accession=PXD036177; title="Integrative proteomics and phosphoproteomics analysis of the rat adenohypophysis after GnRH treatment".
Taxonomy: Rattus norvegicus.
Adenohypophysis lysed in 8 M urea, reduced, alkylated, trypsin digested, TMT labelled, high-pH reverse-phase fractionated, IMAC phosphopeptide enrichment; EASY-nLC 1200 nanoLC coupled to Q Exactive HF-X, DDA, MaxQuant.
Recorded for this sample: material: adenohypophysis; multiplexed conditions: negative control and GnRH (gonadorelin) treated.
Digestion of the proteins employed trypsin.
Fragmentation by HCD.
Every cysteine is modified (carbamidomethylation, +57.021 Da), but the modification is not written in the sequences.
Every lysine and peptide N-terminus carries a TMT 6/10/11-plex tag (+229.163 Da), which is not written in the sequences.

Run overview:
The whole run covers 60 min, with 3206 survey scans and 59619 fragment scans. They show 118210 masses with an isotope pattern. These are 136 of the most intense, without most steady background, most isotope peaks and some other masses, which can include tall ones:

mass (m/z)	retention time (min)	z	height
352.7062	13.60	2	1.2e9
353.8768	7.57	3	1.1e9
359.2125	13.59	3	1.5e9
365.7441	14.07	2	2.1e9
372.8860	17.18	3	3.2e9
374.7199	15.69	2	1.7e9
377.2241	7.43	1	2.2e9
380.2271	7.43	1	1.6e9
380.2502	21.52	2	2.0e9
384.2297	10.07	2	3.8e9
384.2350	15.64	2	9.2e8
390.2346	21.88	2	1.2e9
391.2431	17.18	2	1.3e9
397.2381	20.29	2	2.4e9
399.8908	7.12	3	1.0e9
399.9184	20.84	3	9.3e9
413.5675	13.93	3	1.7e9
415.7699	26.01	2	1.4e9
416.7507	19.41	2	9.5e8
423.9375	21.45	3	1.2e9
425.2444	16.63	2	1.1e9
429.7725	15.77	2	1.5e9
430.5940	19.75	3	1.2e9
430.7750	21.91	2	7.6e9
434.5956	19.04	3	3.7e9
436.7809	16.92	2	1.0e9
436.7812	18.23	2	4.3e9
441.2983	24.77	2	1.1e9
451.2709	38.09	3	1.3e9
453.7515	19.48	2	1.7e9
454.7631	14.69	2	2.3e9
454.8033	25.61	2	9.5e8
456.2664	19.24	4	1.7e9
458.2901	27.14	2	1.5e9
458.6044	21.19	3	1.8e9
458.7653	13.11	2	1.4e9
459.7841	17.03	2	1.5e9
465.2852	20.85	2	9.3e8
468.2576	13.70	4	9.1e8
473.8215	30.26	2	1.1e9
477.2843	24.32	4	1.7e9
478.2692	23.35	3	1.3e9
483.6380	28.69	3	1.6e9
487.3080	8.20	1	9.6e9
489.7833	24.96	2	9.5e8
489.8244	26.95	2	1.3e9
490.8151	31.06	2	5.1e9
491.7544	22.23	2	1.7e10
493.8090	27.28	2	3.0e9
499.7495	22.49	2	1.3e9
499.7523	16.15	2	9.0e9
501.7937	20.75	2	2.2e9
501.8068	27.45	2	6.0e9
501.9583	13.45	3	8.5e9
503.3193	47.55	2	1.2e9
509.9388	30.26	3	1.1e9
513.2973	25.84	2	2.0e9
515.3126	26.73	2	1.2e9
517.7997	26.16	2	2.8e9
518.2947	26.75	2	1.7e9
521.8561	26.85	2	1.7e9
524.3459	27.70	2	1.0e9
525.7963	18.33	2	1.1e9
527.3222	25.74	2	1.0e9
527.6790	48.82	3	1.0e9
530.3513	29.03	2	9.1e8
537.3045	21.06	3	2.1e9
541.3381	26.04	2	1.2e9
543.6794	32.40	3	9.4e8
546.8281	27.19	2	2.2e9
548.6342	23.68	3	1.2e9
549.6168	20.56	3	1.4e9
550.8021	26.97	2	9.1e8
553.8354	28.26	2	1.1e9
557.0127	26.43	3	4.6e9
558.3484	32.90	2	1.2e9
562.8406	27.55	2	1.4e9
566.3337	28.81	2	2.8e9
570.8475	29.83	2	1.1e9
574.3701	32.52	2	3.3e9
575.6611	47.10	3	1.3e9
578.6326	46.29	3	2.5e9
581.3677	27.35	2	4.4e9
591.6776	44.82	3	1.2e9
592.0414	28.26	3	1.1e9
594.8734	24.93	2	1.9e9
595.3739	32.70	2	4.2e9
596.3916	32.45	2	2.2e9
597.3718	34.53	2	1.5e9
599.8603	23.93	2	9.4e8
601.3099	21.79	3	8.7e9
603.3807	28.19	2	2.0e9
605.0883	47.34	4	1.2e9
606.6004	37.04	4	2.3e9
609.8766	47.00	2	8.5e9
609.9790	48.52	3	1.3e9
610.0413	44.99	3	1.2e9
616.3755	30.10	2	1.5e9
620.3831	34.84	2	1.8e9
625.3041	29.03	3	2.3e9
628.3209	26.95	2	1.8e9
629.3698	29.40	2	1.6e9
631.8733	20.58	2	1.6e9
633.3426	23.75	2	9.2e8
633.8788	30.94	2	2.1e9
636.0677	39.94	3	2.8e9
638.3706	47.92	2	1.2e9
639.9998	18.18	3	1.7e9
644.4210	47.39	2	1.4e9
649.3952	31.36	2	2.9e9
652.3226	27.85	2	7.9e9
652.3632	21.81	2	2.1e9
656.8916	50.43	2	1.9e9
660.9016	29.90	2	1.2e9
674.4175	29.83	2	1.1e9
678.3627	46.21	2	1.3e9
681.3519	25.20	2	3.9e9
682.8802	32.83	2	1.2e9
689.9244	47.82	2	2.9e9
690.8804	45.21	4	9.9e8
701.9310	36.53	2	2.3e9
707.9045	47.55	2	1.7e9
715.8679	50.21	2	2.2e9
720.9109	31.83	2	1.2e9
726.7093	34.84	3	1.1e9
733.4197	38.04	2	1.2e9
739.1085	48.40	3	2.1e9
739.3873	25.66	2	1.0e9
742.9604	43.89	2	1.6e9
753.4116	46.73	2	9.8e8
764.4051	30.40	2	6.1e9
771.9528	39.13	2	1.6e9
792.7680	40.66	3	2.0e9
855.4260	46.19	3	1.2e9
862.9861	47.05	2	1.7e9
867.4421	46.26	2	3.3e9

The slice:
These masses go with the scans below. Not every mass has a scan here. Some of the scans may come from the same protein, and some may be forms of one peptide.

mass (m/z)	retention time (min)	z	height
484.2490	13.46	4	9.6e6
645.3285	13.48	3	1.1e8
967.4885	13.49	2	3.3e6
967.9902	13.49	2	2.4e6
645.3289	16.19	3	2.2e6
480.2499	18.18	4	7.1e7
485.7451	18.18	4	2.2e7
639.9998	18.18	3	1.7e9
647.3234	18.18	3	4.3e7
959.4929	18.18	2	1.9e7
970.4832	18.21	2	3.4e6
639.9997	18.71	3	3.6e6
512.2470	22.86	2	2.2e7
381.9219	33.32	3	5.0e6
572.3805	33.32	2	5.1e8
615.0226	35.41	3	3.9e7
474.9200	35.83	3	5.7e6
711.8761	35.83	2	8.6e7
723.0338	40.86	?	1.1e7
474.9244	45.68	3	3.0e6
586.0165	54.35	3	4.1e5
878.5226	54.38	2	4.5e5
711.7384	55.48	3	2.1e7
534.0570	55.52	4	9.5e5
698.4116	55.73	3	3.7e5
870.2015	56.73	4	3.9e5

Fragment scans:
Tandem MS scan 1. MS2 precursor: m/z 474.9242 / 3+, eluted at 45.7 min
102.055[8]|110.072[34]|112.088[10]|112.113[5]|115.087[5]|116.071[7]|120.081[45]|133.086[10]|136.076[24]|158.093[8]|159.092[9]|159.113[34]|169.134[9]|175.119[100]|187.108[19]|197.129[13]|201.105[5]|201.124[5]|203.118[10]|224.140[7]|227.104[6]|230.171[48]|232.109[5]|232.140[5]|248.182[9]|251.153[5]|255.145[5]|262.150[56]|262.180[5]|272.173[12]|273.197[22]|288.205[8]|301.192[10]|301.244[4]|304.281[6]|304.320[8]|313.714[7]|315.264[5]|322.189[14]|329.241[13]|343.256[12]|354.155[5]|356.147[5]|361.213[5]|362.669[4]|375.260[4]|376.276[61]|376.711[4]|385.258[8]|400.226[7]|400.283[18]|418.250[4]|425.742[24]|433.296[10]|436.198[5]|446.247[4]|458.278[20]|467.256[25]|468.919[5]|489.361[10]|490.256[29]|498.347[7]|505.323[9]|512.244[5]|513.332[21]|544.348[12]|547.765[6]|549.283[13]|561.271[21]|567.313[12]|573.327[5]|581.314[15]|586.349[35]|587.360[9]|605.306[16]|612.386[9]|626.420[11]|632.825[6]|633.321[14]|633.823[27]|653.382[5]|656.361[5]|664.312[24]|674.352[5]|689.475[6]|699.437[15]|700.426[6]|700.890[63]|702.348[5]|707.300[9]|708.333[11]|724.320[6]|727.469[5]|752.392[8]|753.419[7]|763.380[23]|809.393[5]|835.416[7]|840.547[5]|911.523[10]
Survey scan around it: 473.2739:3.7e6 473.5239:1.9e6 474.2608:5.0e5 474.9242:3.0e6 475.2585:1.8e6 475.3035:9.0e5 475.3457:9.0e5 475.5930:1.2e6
Fragment matches: 175.119 (y1) | 262.150 (y2) | 490.256 (y4) | 724.320 (y6) | 362.669 (y6^2) | 512.244 (y8^2) | 547.765 (y9^2) | 329.241 (b1) | 400.283 (b2) | 586.349 (b3) | 699.437 (b4) | 158.093 (y1-NH3) | 707.300 (y6-NH3) | 354.155 (y6-NH3^2) | 301.244 (a1) | 468.919 (parent-H2O^3) | 102.055 (E immonium) | 112.088 (R-NH3 immonium) | 159.092 (W immonium) | 230.171 (tag ion)
Potential peptides:
#1 VAWIPDVESR with a sodium ion in place of a proton (+21.982 Da); the site is not settled | 90%
From: Secretogranin-2 (Scg2, P10362)

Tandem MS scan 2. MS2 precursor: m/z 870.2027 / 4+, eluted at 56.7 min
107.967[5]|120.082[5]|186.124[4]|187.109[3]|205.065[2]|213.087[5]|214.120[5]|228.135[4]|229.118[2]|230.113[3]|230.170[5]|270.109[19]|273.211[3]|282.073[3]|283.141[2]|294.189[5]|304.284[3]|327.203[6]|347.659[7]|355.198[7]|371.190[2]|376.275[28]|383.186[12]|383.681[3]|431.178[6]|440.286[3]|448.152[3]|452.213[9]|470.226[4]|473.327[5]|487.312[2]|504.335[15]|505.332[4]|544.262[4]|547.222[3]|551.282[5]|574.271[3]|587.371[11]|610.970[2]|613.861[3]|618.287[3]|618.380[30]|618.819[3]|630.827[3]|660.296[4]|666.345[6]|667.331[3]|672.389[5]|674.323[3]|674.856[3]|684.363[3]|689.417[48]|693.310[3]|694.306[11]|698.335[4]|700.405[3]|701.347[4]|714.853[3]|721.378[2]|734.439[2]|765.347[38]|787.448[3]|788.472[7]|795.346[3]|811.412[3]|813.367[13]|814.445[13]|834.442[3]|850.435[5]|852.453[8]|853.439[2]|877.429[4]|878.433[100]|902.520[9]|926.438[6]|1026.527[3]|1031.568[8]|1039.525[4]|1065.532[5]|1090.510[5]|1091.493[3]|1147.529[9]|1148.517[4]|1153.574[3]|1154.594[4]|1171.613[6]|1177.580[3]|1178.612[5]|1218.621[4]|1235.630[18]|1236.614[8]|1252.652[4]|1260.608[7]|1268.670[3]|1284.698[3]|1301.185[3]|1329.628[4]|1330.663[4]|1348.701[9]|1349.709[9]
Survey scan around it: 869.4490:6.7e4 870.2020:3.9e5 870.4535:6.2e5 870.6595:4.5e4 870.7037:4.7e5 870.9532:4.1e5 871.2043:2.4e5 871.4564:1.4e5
Fragment matches: 376.275 (y1) | 504.335 (y2) | 618.380 (y3) | 689.417 (y4) | 788.472 (y5) | 902.520 (y6) | 1031.568 (y7) | 1178.612 (y8) | 1235.630 (y9) | 1348.701 (y10) | 674.856 (y10^2) | 694.306 (b4) | 765.347 (b5) | 878.433 (b6) | 1090.510 (b8) | 1147.529 (b9) | 1260.608 (b10) | 487.312 (y2-NH3) | 672.389 (y4-NH3) | 1218.621 (y9-NH3) | 666.345 (y10-NH3^2) | 701.347 (b5-CH4SO) | 1329.628 (b11-H2O) | 850.435 (a6) | 186.124 (NV-CO internal) | 187.109 (SV internal) | 205.065 (GM[Oxidation] internal) | 213.087 (PD internal) | 214.120 (NV internal) | 228.135 (LN internal) | 229.118 (VE internal) | 270.109 (PDG internal) | 327.203 (LNV internal) | 431.178 (SVED internal) | 440.286 (ILNV internal) | 448.152 (GM[Oxidation]EN internal) | 470.226 (PDGLS internal) | 230.170 (tag ion) | 1349.709 (y10 13C)
Potential peptides:
#1 GM[Oxidation]MEALPDGLSVEDILNVLGM[Oxidation]ENVANQK | 50%
#2 GMM[Oxidation]EALPDGLSVEDILNVLGM[Oxidation]ENVANQK | 45%
Positional isomers that this scan does not fully resolve.
From: Secretogranin-2 (Scg2, P10362)

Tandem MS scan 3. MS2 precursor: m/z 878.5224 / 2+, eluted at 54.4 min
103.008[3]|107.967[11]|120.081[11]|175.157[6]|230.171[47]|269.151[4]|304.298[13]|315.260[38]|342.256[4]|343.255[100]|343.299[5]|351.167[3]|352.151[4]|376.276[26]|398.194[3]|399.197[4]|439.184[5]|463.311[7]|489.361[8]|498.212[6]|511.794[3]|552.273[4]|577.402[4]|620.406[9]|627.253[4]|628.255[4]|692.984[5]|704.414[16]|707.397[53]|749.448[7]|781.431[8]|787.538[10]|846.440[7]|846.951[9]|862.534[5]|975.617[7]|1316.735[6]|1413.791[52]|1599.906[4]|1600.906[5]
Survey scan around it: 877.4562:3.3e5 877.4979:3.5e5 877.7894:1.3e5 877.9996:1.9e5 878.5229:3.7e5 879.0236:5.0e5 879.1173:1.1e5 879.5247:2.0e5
Fragment matches: 376.276 (y1) | 489.361 (y2) | 620.406 (y3) | 749.448 (y4) | 862.534 (y5) | 975.617 (y6) | 1316.735 (y9) | 1413.791 (y10) | 707.397 (y10^2) | 343.255 (b1) | 781.431 (b5) | 315.260 (a1) | 439.184 (PPED internal) | 230.171 (tag ion)
Potential peptides:
#1 IPPEDLIEMLK | 99%
From: Secretogranin-2 (Scg2, P10362)

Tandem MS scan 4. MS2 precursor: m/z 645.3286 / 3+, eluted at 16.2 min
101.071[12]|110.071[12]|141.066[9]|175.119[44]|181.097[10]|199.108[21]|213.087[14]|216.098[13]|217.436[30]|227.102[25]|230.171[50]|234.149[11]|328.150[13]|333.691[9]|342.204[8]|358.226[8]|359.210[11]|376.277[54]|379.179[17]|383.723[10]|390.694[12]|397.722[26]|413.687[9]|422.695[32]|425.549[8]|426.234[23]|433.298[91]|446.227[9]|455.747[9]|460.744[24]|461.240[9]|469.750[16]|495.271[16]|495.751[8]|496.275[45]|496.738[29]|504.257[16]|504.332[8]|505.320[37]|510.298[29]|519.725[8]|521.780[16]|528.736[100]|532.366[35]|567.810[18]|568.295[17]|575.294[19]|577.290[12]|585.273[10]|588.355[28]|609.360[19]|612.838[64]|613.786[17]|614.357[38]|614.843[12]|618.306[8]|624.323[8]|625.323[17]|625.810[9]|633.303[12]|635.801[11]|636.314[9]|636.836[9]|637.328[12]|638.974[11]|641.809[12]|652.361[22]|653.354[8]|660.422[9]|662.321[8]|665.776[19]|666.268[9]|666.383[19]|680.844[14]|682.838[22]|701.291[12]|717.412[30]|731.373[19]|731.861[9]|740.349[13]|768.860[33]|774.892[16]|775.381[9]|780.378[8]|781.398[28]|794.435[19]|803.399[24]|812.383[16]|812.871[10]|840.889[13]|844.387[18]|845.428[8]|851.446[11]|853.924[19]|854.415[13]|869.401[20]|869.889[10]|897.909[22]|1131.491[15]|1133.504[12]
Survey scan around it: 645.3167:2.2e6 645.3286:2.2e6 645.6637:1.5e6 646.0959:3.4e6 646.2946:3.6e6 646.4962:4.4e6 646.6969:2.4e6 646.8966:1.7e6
Fragment matches: 376.277 (y1) | 505.320 (y2) | 652.361 (y3) | 781.398 (y4) | 359.210 (b1) | 496.275 (b2) | 609.360 (b3) | 666.383 (b4) | 333.691 (b4^2) | 794.435 (b5) | 397.722 (b5^2) | 851.446 (b6) | 426.234 (b6^2) | 469.750 (b7^2) | 577.290 (b9^2) | 641.809 (b10^2) | 588.355 (y3-CH4SO) | 446.227 (y5-H2O^2) | 625.810 (y9-H2O^2) | 460.744 (b7-H2O^2) | 461.240 (b7-NH3^2) | 504.257 (b8-H2O^2) | 568.295 (b9-H2O^2) | 633.303 (b10-NH3^2) | 101.071 (Q immonium) | 110.071 (H immonium) | 230.171 (tag ion)
Potential peptides:
#1 EHLGQGSSQEM[Oxidation]EK | 99%
From: Secretogranin-2 (Scg2, P10362)

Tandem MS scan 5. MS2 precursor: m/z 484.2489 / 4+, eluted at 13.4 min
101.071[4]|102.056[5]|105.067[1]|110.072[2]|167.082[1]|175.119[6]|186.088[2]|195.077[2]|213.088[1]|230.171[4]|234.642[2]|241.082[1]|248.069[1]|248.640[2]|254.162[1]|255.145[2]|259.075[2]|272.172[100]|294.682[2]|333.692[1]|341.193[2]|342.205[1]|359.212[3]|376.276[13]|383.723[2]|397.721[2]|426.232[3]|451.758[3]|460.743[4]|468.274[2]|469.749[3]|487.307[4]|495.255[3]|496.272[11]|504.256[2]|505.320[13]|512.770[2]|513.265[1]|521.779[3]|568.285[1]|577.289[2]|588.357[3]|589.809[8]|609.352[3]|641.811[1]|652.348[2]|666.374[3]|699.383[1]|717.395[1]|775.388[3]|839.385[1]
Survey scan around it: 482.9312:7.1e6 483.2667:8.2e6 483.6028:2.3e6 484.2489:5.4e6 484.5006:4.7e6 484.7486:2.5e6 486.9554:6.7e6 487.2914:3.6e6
Same neutral mass as scan 4, at another charge, but 3 min earlier. Recurring here: that scan's b5^2, b6^2, b7^2, b9^2, b10^2, y1, y2 and y3.
Fragment matches: 376.276 (y1) | 505.320 (y2) | 652.348 (y3) | 359.212 (b1) | 496.272 (b2) | 248.640 (b2^2) | 609.352 (b3) | 666.374 (b4) | 333.692 (b4^2) | 397.721 (b5^2) | 426.232 (b6^2) | 469.749 (b7^2) | 513.265 (b8^2) | 577.289 (b9^2) | 641.811 (b10^2) | 487.307 (y2-H2O) | 588.357 (y3-CH4SO) | 717.395 (y4-CH4SO) | 460.743 (b7-H2O^2) | 504.256 (b8-H2O^2) | 568.285 (b9-H2O^2) | 468.274 (a2) | 101.071 (Q immonium) | 102.056 (E immonium) | 110.072 (H immonium) | 230.171 (tag ion)
Potential peptides:
#1 EHLGQGSSQEM[Oxidation]EK | 99%
From: Secretogranin-2 (Scg2, P10362)

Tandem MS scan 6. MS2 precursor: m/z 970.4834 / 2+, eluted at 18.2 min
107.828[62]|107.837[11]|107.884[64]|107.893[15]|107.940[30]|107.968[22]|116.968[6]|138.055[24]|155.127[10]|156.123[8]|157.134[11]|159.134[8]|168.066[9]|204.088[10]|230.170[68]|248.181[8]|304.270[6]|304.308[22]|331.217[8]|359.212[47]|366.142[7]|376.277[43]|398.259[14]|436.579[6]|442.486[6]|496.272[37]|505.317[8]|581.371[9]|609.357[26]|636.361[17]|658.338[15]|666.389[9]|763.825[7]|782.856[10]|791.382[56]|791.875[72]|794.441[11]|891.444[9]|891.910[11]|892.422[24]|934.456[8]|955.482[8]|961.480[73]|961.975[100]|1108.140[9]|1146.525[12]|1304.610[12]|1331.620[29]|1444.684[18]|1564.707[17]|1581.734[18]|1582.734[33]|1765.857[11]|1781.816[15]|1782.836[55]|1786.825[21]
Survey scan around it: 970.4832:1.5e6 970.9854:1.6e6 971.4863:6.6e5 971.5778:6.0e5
Against scan 5, the neutral mass is about 5.99 Da heavier. The peaks in common include that scan's b1, b2, b3, b4, y1 and y2.
Fragment matches: 376.277 (y1) | 505.317 (y2) | 636.361 (y3) | 1146.525 (y8) | 1331.620 (y10) | 1444.684 (y11) | 1581.734 (y12) | 791.382 (y12^2) | 359.212 (b1) | 496.272 (b2) | 609.357 (b3) | 666.389 (b4) | 794.441 (b5) | 1304.610 (b10) | 1564.707 (b12) | 782.856 (b12^2) | 331.217 (a1) | 581.371 (a3) | 961.480 (parent-H2O^2) | 961.975 (parent-NH3^2) | 230.170 (tag ion) | 1582.734 (y12 13C)
Potential peptides:
#1 EHLGQGSSQEMEK with a sodium ion in place of a proton (+21.982 Da) (unlocalised) | 90%
From: Secretogranin-2 (Scg2, P10362)

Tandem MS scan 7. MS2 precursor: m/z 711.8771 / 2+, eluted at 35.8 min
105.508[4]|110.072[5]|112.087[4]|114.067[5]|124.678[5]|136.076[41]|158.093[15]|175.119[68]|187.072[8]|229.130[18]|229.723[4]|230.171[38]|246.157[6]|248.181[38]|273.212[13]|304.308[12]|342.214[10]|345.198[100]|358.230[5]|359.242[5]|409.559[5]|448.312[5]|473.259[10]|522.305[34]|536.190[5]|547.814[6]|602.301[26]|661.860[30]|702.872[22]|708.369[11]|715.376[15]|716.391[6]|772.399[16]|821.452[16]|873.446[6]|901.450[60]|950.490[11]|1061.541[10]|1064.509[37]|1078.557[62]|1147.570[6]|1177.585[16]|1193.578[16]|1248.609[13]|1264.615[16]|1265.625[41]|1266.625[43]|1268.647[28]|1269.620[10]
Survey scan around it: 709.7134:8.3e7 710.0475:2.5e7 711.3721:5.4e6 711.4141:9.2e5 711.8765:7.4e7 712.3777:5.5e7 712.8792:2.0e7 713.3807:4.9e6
Fragment matches: 175.119 (y1) | 246.157 (y2) | 359.242 (y3) | 522.305 (y4) | 708.369 (y6) | 821.452 (y7) | 950.490 (y8) | 1078.557 (y9) | 345.198 (b1) | 473.259 (b2) | 602.301 (b3) | 715.376 (b4) | 772.399 (b5) | 901.450 (b6) | 1064.509 (b7) | 1177.585 (b8) | 158.093 (y1-NH3) | 229.130 (y2-NH3) | 342.214 (y3-NH3) | 1061.541 (y9-NH3) | 702.872 (parent-H2O^2) | 187.072 (GE internal) | 112.087 (R-NH3 immonium) | 136.076 (Y immonium) | 230.171 (tag ion)
Potential peptides:
#1 DQELGEYLAR | 99%
From: Secretogranin-2 (Scg2, P10362)

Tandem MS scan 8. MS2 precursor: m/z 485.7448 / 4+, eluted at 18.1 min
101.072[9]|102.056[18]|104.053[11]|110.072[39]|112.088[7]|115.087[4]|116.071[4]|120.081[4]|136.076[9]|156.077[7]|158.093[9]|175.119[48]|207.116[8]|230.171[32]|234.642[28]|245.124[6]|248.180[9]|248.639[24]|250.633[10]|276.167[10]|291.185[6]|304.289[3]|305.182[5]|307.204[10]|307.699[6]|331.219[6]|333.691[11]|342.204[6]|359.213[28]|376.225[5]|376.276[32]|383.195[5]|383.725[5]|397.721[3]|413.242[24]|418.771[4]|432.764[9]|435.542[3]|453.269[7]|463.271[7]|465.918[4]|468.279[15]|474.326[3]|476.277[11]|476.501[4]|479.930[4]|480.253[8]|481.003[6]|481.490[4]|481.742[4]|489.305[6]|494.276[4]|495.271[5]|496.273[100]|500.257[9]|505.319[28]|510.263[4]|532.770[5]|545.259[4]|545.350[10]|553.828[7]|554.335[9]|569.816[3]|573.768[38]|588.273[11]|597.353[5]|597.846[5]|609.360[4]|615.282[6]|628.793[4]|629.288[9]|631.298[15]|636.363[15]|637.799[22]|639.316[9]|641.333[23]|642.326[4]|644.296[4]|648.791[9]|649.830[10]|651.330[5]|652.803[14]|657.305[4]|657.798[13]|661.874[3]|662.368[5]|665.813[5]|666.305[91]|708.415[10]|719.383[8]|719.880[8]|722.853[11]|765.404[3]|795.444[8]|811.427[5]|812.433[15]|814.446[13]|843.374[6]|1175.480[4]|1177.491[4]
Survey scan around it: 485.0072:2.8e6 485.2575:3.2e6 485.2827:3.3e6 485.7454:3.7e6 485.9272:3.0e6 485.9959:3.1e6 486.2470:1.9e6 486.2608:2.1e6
The same neutral mass and time as scan 6, whose b2, b3, y2 and y3 recur. So this is probably the same peptide, though this scan can't settle it alone.
Fragment matches: no assignments
Potential peptides: unassigned

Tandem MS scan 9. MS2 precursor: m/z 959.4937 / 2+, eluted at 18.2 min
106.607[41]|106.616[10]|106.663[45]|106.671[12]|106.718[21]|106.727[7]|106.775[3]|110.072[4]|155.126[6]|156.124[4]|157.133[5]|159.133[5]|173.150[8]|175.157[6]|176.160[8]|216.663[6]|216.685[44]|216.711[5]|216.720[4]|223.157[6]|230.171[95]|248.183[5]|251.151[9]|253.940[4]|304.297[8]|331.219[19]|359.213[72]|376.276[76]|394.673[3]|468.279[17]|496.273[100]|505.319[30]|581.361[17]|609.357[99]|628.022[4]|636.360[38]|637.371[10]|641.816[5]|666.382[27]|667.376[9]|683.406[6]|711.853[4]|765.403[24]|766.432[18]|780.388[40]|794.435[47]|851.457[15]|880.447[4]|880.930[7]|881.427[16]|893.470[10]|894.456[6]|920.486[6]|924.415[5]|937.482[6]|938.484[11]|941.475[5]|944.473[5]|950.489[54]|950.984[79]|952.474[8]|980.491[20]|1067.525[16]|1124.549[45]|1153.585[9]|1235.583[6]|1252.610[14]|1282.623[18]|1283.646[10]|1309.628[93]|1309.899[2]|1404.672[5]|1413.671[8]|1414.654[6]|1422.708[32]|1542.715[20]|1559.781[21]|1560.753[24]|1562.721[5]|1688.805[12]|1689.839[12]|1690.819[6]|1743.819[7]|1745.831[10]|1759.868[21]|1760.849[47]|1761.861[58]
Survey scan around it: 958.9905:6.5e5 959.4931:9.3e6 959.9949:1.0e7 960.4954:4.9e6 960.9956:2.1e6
Relative to scan 4, this peptide measures about 15.99 Da lighter. Shared peaks include that scan's b2, b3, b4, b5, b6, b10^2, y1 and y2. Shifted by that mass: scan 4's y3 to 636.360, y4 to 765.403.
Fragment matches: 376.276 (y1) | 505.319 (y2) | 636.360 (y3) | 765.403 (y4) | 893.470 (y5) | 980.491 (y6) | 1067.525 (y7) | 1124.549 (y8) | 1252.610 (y9) | 1309.628 (y10) | 1422.708 (y11) | 711.853 (y11^2) | 1559.781 (y12) | 780.388 (y12^2) | 359.213 (b1) | 496.273 (b2) | 609.357 (b3) | 666.382 (b4) | 794.435 (b5) | 851.457 (b6) | 938.484 (b7) | 1153.585 (b9) | 1282.623 (b10) | 641.816 (b10^2) | 1413.671 (b11) | 1542.715 (b12) | 1235.583 (y9-NH3) | 920.486 (b7-H2O) | 331.219 (a1) | 468.279 (a2) | 581.361 (a3) | 950.489 (parent-H2O^2) | 950.984 (parent-NH3^2) | 223.157 (HL-CO internal) | 251.151 (HL internal) | 110.072 (H immonium) | 230.171 (tag ion)
Potential peptides:
#1 EHLGQGSSQEMEK | 99%
From: Secretogranin-2 (Scg2, P10362)

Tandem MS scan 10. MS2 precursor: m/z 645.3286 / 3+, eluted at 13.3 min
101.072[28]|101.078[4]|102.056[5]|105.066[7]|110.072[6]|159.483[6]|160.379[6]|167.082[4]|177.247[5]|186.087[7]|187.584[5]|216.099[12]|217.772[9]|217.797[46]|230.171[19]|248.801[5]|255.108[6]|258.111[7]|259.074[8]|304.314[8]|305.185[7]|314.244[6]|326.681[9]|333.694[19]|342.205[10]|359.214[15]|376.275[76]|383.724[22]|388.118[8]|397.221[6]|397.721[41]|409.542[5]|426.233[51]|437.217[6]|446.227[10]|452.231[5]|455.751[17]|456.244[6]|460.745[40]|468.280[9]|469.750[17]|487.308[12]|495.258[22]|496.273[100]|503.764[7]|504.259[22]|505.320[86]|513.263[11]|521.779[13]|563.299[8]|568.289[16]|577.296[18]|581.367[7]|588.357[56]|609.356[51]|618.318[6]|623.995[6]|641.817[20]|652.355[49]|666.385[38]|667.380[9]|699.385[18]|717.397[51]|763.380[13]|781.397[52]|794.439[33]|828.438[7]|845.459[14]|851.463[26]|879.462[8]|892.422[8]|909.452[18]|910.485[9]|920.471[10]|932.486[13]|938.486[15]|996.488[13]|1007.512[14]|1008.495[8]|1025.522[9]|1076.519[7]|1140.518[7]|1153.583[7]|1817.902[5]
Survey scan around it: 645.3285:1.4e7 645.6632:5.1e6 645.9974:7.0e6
Same precursor as scan 4, but 3 min earlier. Recurring here: that scan's b6^2, b7^2, b9^2, b10^2, y1, y2, y3 and y4.
Fragment matches: 376.275 (y1) | 505.320 (y2) | 652.355 (y3) | 326.681 (y3^2) | 781.397 (y4) | 909.452 (y5) | 996.488 (y6) | 359.214 (b1) | 496.273 (b2) | 609.356 (b3) | 305.185 (b3^2) | 666.385 (b4) | 333.694 (b4^2) | 794.439 (b5) | 397.721 (b5^2) | 851.463 (b6) | 426.233 (b6^2) | 938.486 (b7) | 469.750 (b7^2) | 1025.522 (b8) | 513.263 (b8^2) | 1153.583 (b9) | 577.296 (b9^2) | 641.817 (b10^2) | 487.308 (y2-H2O) | 588.357 (y3-CH4SO) | 717.397 (y4-CH4SO) | 763.380 (y4-H2O) | 845.459 (y5-CH4SO) | 892.422 (y5-NH3) | 446.227 (y5-H2O^2) | 932.486 (y6-CH4SO) | 920.471 (b7-H2O) | 460.745 (b7-H2O^2) | 1007.512 (b8-H2O) | 1008.495 (b8-NH3) | 504.259 (b8-H2O^2) | 568.289 (b9-H2O^2) | 468.280 (a2) | 581.367 (a3) | 623.995 (parent-CH4SO^3) | 186.087 (GQ internal) | 216.099 (SQ internal) | 258.111 (QE internal) | 101.072 (Q immonium) | 102.056 (E immonium) | 110.072 (H immonium) | 230.171 (tag ion)
Potential peptides:
#1 EHLGQGSSQEM[Oxidation]EK | 99%
From: Secretogranin-2 (Scg2, P10362)

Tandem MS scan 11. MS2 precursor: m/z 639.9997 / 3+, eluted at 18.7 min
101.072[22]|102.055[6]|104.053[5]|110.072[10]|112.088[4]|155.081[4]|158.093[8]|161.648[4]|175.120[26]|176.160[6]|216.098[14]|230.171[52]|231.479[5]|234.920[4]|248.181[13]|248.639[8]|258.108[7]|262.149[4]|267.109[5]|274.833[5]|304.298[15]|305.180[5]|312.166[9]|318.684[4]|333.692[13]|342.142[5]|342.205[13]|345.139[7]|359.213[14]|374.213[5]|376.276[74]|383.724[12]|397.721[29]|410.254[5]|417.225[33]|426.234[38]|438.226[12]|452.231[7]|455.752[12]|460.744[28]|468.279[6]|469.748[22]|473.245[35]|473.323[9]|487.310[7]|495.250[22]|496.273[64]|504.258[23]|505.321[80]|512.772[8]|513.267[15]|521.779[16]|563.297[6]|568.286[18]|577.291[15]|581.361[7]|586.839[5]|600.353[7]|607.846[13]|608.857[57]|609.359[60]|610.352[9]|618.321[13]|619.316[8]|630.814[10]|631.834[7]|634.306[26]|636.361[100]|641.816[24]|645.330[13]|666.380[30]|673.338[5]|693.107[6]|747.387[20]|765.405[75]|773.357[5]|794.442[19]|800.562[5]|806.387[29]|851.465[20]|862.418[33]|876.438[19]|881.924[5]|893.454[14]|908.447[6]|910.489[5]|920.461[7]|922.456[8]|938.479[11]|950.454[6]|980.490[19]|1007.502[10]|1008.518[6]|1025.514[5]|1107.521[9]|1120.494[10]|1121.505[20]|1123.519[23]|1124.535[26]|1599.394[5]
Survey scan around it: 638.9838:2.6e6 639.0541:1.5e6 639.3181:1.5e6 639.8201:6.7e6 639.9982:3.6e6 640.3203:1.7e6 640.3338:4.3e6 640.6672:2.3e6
The same neutral mass as scan 9, in a different charge state. The peaks in common include scan 9's b10^2, y1, y2, y3, y4, y5, y6 and y8.
Fragment matches: 376.276 (y1) | 505.321 (y2) | 636.361 (y3) | 318.684 (y3^2) | 765.405 (y4) | 893.454 (y5) | 980.490 (y6) | 1124.535 (y8) | 359.213 (b1) | 496.273 (b2) | 248.639 (b2^2) | 609.359 (b3) | 305.180 (b3^2) | 666.380 (b4) | 333.692 (b4^2) | 794.442 (b5) | 397.721 (b5^2) | 851.465 (b6) | 426.234 (b6^2) | 938.479 (b7) | 469.748 (b7^2) | 1025.514 (b8) | 513.267 (b8^2) | 577.291 (b9^2) | 641.816 (b10^2) | 487.310 (y2-H2O) | 747.387 (y4-H2O) | 876.438 (y5-NH3) | 438.226 (y5-H2O^2) | 1107.521 (y8-NH3) | 417.225 (b6-H2O^2) | 920.461 (b7-H2O) | 460.744 (b7-H2O^2) | 1007.502 (b8-H2O) | 504.258 (b8-H2O^2) | 568.286 (b9-H2O^2) | 468.279 (a2) | 581.361 (a3) | 910.489 (a7) | 216.098 (SQ internal) | 258.108 (QE internal) | 345.139 (SQE internal) | 101.072 (Q immonium) | 102.055 (E immonium) | 104.053 (M immonium) | 110.072 (H immonium) | 230.171 (tag ion)
Potential peptides:
#1 EHLGQGSSQEMEK | 99%
From: Secretogranin-2 (Scg2, P10362)

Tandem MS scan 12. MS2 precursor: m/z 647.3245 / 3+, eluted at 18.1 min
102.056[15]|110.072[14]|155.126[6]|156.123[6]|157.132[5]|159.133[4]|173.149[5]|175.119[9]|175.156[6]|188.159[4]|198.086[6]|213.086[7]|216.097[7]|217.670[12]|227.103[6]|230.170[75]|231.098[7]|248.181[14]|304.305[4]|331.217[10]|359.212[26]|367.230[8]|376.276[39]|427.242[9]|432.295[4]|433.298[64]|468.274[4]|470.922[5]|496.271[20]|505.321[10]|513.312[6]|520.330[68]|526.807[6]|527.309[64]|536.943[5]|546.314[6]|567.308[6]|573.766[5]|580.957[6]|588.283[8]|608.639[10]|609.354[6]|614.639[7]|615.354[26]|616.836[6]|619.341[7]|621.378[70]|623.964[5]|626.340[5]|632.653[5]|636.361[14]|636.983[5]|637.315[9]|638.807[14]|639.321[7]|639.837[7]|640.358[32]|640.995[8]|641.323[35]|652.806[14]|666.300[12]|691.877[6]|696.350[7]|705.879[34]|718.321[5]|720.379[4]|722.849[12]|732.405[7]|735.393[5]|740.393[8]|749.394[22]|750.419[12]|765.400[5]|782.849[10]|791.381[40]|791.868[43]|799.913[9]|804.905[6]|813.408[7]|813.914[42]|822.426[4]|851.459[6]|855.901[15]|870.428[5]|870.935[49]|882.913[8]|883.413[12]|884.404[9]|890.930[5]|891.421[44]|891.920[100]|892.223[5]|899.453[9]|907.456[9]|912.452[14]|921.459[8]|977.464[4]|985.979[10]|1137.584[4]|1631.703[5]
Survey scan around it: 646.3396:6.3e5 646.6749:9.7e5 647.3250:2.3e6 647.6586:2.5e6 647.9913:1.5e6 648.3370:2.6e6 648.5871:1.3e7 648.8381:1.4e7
Same neutral mass and time as scan 6, whose b2, b3, b12^2, y2, y3 and y12^2 are here too. So it is probably the same peptide, although on its own this scan gives no match.
Fragment matches: no assignments
Potential peptides: no reliable match

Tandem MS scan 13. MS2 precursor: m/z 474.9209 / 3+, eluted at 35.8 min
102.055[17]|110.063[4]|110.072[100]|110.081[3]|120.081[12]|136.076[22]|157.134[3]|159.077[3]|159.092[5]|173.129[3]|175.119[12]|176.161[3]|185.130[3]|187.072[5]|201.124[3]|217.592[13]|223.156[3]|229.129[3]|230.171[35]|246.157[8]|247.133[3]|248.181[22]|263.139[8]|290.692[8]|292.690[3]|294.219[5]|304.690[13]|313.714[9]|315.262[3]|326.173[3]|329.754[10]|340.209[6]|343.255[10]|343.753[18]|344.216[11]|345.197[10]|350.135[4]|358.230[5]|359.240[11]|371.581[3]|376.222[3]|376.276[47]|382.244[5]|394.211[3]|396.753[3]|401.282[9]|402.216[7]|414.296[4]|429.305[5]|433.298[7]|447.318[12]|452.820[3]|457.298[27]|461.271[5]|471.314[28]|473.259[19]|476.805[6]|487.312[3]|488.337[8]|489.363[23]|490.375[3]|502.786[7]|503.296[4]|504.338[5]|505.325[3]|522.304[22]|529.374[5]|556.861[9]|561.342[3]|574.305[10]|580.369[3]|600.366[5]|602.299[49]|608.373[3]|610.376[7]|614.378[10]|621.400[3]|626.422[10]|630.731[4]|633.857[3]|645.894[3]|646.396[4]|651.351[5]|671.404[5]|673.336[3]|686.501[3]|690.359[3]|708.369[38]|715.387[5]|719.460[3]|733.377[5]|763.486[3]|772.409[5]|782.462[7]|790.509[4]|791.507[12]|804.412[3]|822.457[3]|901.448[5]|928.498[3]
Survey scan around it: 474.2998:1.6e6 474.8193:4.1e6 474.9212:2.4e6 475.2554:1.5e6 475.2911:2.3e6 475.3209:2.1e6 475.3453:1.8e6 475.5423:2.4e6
Same neutral mass as scan 7, at another charge and at about the same time. Shared peaks include that scan's b4, b5, b6, y1, y2, y3, y4 and y6.
Fragment matches: 175.119 (y1) | 246.157 (y2) | 359.240 (y3) | 522.304 (y4) | 651.351 (y5) | 326.173 (y5^2) | 708.369 (y6) | 345.197 (b1) | 473.259 (b2) | 602.299 (b3) | 715.387 (b4) | 772.409 (b5) | 901.448 (b6) | 229.129 (y2-NH3) | 690.359 (y6-H2O) | 574.305 (a3) | 350.135 (GEY internal) | 102.055 (E immonium) | 136.076 (Y immonium) | 230.171 (tag ion)
Potential peptides:
#1 DQELGEYLAR | 99%
From: Secretogranin-2 (Scg2, P10362)

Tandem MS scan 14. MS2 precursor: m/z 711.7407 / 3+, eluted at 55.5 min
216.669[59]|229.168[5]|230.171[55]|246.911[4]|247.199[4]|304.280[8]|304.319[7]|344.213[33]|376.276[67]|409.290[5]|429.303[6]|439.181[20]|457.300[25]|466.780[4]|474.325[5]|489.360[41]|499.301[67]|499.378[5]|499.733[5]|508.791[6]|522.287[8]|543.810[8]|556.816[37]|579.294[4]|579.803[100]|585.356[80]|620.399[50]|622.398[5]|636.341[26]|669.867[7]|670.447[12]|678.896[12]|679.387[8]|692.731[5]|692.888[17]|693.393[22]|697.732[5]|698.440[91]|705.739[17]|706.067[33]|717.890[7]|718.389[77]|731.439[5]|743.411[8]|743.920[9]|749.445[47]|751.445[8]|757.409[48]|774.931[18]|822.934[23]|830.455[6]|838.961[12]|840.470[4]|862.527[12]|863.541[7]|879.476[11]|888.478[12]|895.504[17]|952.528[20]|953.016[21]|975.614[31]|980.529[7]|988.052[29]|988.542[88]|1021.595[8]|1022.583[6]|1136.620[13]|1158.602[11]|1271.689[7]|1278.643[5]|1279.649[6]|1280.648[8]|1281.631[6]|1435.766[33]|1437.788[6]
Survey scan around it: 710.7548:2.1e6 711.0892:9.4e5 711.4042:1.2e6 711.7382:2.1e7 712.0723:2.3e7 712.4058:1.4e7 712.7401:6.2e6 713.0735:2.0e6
Relative to scan 3, the neutral mass is about 377.17 Da heavier. The peaks in common include scan 3's y1, y2, y3, y4, y5 and y6. Shifted by that mass: that scan's b5 to 1158.602 (b8 here).
Fragment matches: 376.276 (y1) | 489.360 (y2) | 620.399 (y3) | 749.445 (y4) | 862.527 (y5) | 975.614 (y6) | 556.816 (y7^2) | 669.867 (y9^2) | 1435.766 (y10) | 718.389 (y10^2) | 774.931 (y11^2) | 838.961 (y12^2) | 895.504 (y13^2) | 344.213 (b1) | 457.300 (b2) | 585.356 (b3) | 698.440 (b4) | 1021.595 (b7) | 1158.602 (b8) | 1271.689 (b9) | 731.439 (y4-H2O) | 830.455 (y12-NH3^2) | 429.303 (a2) | 670.447 (a4) | 705.739 (parent-H2O^3) | 706.067 (parent-NH3^3) | 230.171 (tag ion)
Potential peptides:
#1 NLQIPPEDLIEMLK with a sodium ion in place of a proton (+21.982 Da); the site is not settled | 90%
From: Secretogranin-2 (Scg2, P10362)

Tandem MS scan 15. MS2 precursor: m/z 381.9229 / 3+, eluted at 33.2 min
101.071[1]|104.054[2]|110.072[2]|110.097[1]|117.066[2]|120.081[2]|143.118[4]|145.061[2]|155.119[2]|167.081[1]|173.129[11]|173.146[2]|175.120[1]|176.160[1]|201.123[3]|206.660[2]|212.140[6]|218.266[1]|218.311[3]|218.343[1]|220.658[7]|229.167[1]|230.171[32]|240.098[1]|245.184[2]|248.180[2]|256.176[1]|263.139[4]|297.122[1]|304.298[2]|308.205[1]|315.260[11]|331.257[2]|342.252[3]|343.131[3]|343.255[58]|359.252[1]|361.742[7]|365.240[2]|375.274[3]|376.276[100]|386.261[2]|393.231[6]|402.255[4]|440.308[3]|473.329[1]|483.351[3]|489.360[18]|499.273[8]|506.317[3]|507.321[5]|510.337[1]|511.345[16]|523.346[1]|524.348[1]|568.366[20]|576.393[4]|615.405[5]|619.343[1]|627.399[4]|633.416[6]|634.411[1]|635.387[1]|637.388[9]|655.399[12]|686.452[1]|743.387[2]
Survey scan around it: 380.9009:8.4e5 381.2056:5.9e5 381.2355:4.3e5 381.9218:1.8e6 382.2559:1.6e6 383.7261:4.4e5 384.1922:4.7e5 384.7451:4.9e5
Fragment matches: 376.276 (y1) | 489.360 (y2) | 245.184 (y2^2) | 576.393 (y3) | 633.416 (y4) | 343.255 (b1) | 440.308 (b2) | 511.345 (b3) | 568.366 (b4) | 655.399 (b5) | 359.252 (y1-NH3) | 615.405 (y4-H2O) | 308.205 (y4-H2O^2) | 637.388 (b5-H2O) | 315.260 (a1) | 483.351 (a3) | 117.066 (GS-CO internal) | 145.061 (GS internal) | 173.129 (SL-CO internal) | 201.123 (SL internal) | 230.171 (tag ion)
Potential peptides:
#1 IPAGSLK | 99%
From: Secretogranin-2 (Scg2, P10362)

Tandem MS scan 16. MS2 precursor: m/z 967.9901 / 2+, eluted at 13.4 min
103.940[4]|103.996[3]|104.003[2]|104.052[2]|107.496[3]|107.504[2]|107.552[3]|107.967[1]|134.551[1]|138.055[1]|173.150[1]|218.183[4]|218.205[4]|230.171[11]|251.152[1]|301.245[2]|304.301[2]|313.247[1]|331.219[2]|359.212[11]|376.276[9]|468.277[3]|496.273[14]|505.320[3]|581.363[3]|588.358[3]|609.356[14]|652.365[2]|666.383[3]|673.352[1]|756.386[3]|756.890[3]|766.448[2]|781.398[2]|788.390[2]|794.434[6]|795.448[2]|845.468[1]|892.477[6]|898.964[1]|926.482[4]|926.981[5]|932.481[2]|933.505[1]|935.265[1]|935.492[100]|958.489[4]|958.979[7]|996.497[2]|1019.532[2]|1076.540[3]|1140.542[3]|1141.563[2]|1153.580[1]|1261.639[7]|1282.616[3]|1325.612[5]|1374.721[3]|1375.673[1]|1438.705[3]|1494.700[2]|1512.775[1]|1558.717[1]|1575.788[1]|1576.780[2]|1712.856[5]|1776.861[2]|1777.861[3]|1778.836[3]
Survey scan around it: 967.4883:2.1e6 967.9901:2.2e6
Fragment matches: 376.276 (y1) | 505.320 (y2) | 652.365 (y3) | 781.398 (y4) | 996.497 (y6) | 1140.542 (y8) | 1325.612 (y10) | 1438.705 (y11) | 1575.788 (y12) | 788.390 (y12^2) | 359.212 (b1) | 496.273 (b2) | 609.356 (b3) | 666.383 (b4) | 794.434 (b5) | 1153.580 (b9) | 1282.616 (b10) | 1558.717 (b12) | 588.358 (y3-CH4SO) | 1076.540 (y8-CH4SO) | 756.386 (y12-CH4SO^2) | 1494.700 (b12-CH4SO) | 331.219 (a1) | 468.277 (a2) | 581.363 (a3) | 766.448 (a5) | 935.492 (parent-CH4SO^2) | 958.489 (parent-H2O^2) | 958.979 (parent-NH3^2) | 104.052 (M immonium) | 230.171 (tag ion) | 756.890 (y12-CH4SO^2 13C) | 1576.780 (y12 13C)
Potential peptides:
#1 EHLGQGSSQEM[Oxidation]EK isolated at M+1 | 99%
From: Secretogranin-2 (Scg2, P10362)

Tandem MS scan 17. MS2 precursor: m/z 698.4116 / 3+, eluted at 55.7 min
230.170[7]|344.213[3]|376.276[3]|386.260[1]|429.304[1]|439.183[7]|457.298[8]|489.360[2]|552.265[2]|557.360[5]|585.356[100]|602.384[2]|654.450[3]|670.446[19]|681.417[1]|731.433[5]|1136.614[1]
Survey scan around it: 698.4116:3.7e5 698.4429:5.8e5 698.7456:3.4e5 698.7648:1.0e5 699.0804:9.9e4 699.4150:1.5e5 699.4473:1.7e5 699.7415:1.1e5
Relative to scan 14, this peptide measures about 39.99 Da lighter. The peaks in common include that scan's b1, b2, b3, y1 and y2.
Fragment matches: 376.276 (y1) | 489.360 (y2) | 731.433 (y4) | 344.213 (b1) | 457.298 (b2) | 585.356 (b3) | 1136.614 (b8) | 681.417 (b4-NH3) | 429.304 (a2) | 557.360 (a3) | 439.183 (PPED internal) | 552.265 (PPEDL internal) | 230.170 (tag ion)
Potential peptides:
#1 NLQIPPEDLIE[Dehydrated]MLK | 70%
From: Secretogranin-2 (Scg2, P10362), if the peptide is right

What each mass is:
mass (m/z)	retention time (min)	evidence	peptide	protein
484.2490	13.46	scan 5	EHLGQGSSQEM[Oxidation]EK	Scg2
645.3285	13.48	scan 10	EHLGQGSSQEM[Oxidation]EK	Scg2
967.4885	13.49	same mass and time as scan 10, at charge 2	EHLGQGSSQEM[Oxidation]EK	Scg2
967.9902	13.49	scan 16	EHLGQGSSQEM[Oxidation]EK isolated at M+1	Scg2
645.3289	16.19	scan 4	EHLGQGSSQEM[Oxidation]EK	Scg2
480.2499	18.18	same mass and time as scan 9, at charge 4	EHLGQGSSQEMEK	Scg2
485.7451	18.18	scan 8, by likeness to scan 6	EHLGQGSSQEMEK, carrying a sodium ion in place of a proton (+21.982 Da) at an undetermined site	Scg2
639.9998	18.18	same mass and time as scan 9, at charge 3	EHLGQGSSQEMEK	Scg2
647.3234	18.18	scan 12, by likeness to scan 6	EHLGQGSSQEMEK, carrying a sodium ion in place of a proton (+21.982 Da) at an undetermined site	Scg2
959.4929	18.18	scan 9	EHLGQGSSQEMEK	Scg2
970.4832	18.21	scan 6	EHLGQGSSQEMEK with a sodium ion in place of a proton (+21.982 Da) (unlocalised)	Scg2
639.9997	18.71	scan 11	EHLGQGSSQEMEK	Scg2
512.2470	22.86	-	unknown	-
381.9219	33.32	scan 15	IPAGSLK	Scg2
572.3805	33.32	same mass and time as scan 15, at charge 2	IPAGSLK	Scg2
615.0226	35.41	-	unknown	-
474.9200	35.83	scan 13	DQELGEYLAR	Scg2
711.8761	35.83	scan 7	DQELGEYLAR	Scg2
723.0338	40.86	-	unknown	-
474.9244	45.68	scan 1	VAWIPDVESR plus a sodium ion in place of a proton (+21.982 Da), site not determined	Scg2
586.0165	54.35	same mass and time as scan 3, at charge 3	IPPEDLIEMLK	Scg2
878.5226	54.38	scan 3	IPPEDLIEMLK	Scg2
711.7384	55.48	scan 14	NLQIPPEDLIEMLK + a sodium ion in place of a proton (+21.982 Da) (site open)	Scg2
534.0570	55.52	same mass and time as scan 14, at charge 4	NLQIPPEDLIEMLK + a sodium ion in place of a proton (+21.982 Da) (site open)	Scg2
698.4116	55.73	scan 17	NLQIPPEDLIE[Dehydrated]MLK (uncertain)	Scg2, if the peptide is right
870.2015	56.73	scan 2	GM[Oxidation]MEALPDGLSVEDILNVLGM[Oxidation]ENVANQK (site uncertain)	Scg2

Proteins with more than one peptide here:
- Scans 1, 2, 3, 4, 5, 6, 7, 9, 10, 11, 13, 14, 15 and 16: 7 peptides of Secretogranin-2 (Scg2, P10362). These scans cover residues 359-372, 424-451, 483-492, 503-512, 551-563 and 571-577 of its 619 residues. Scan 17 may belong here too.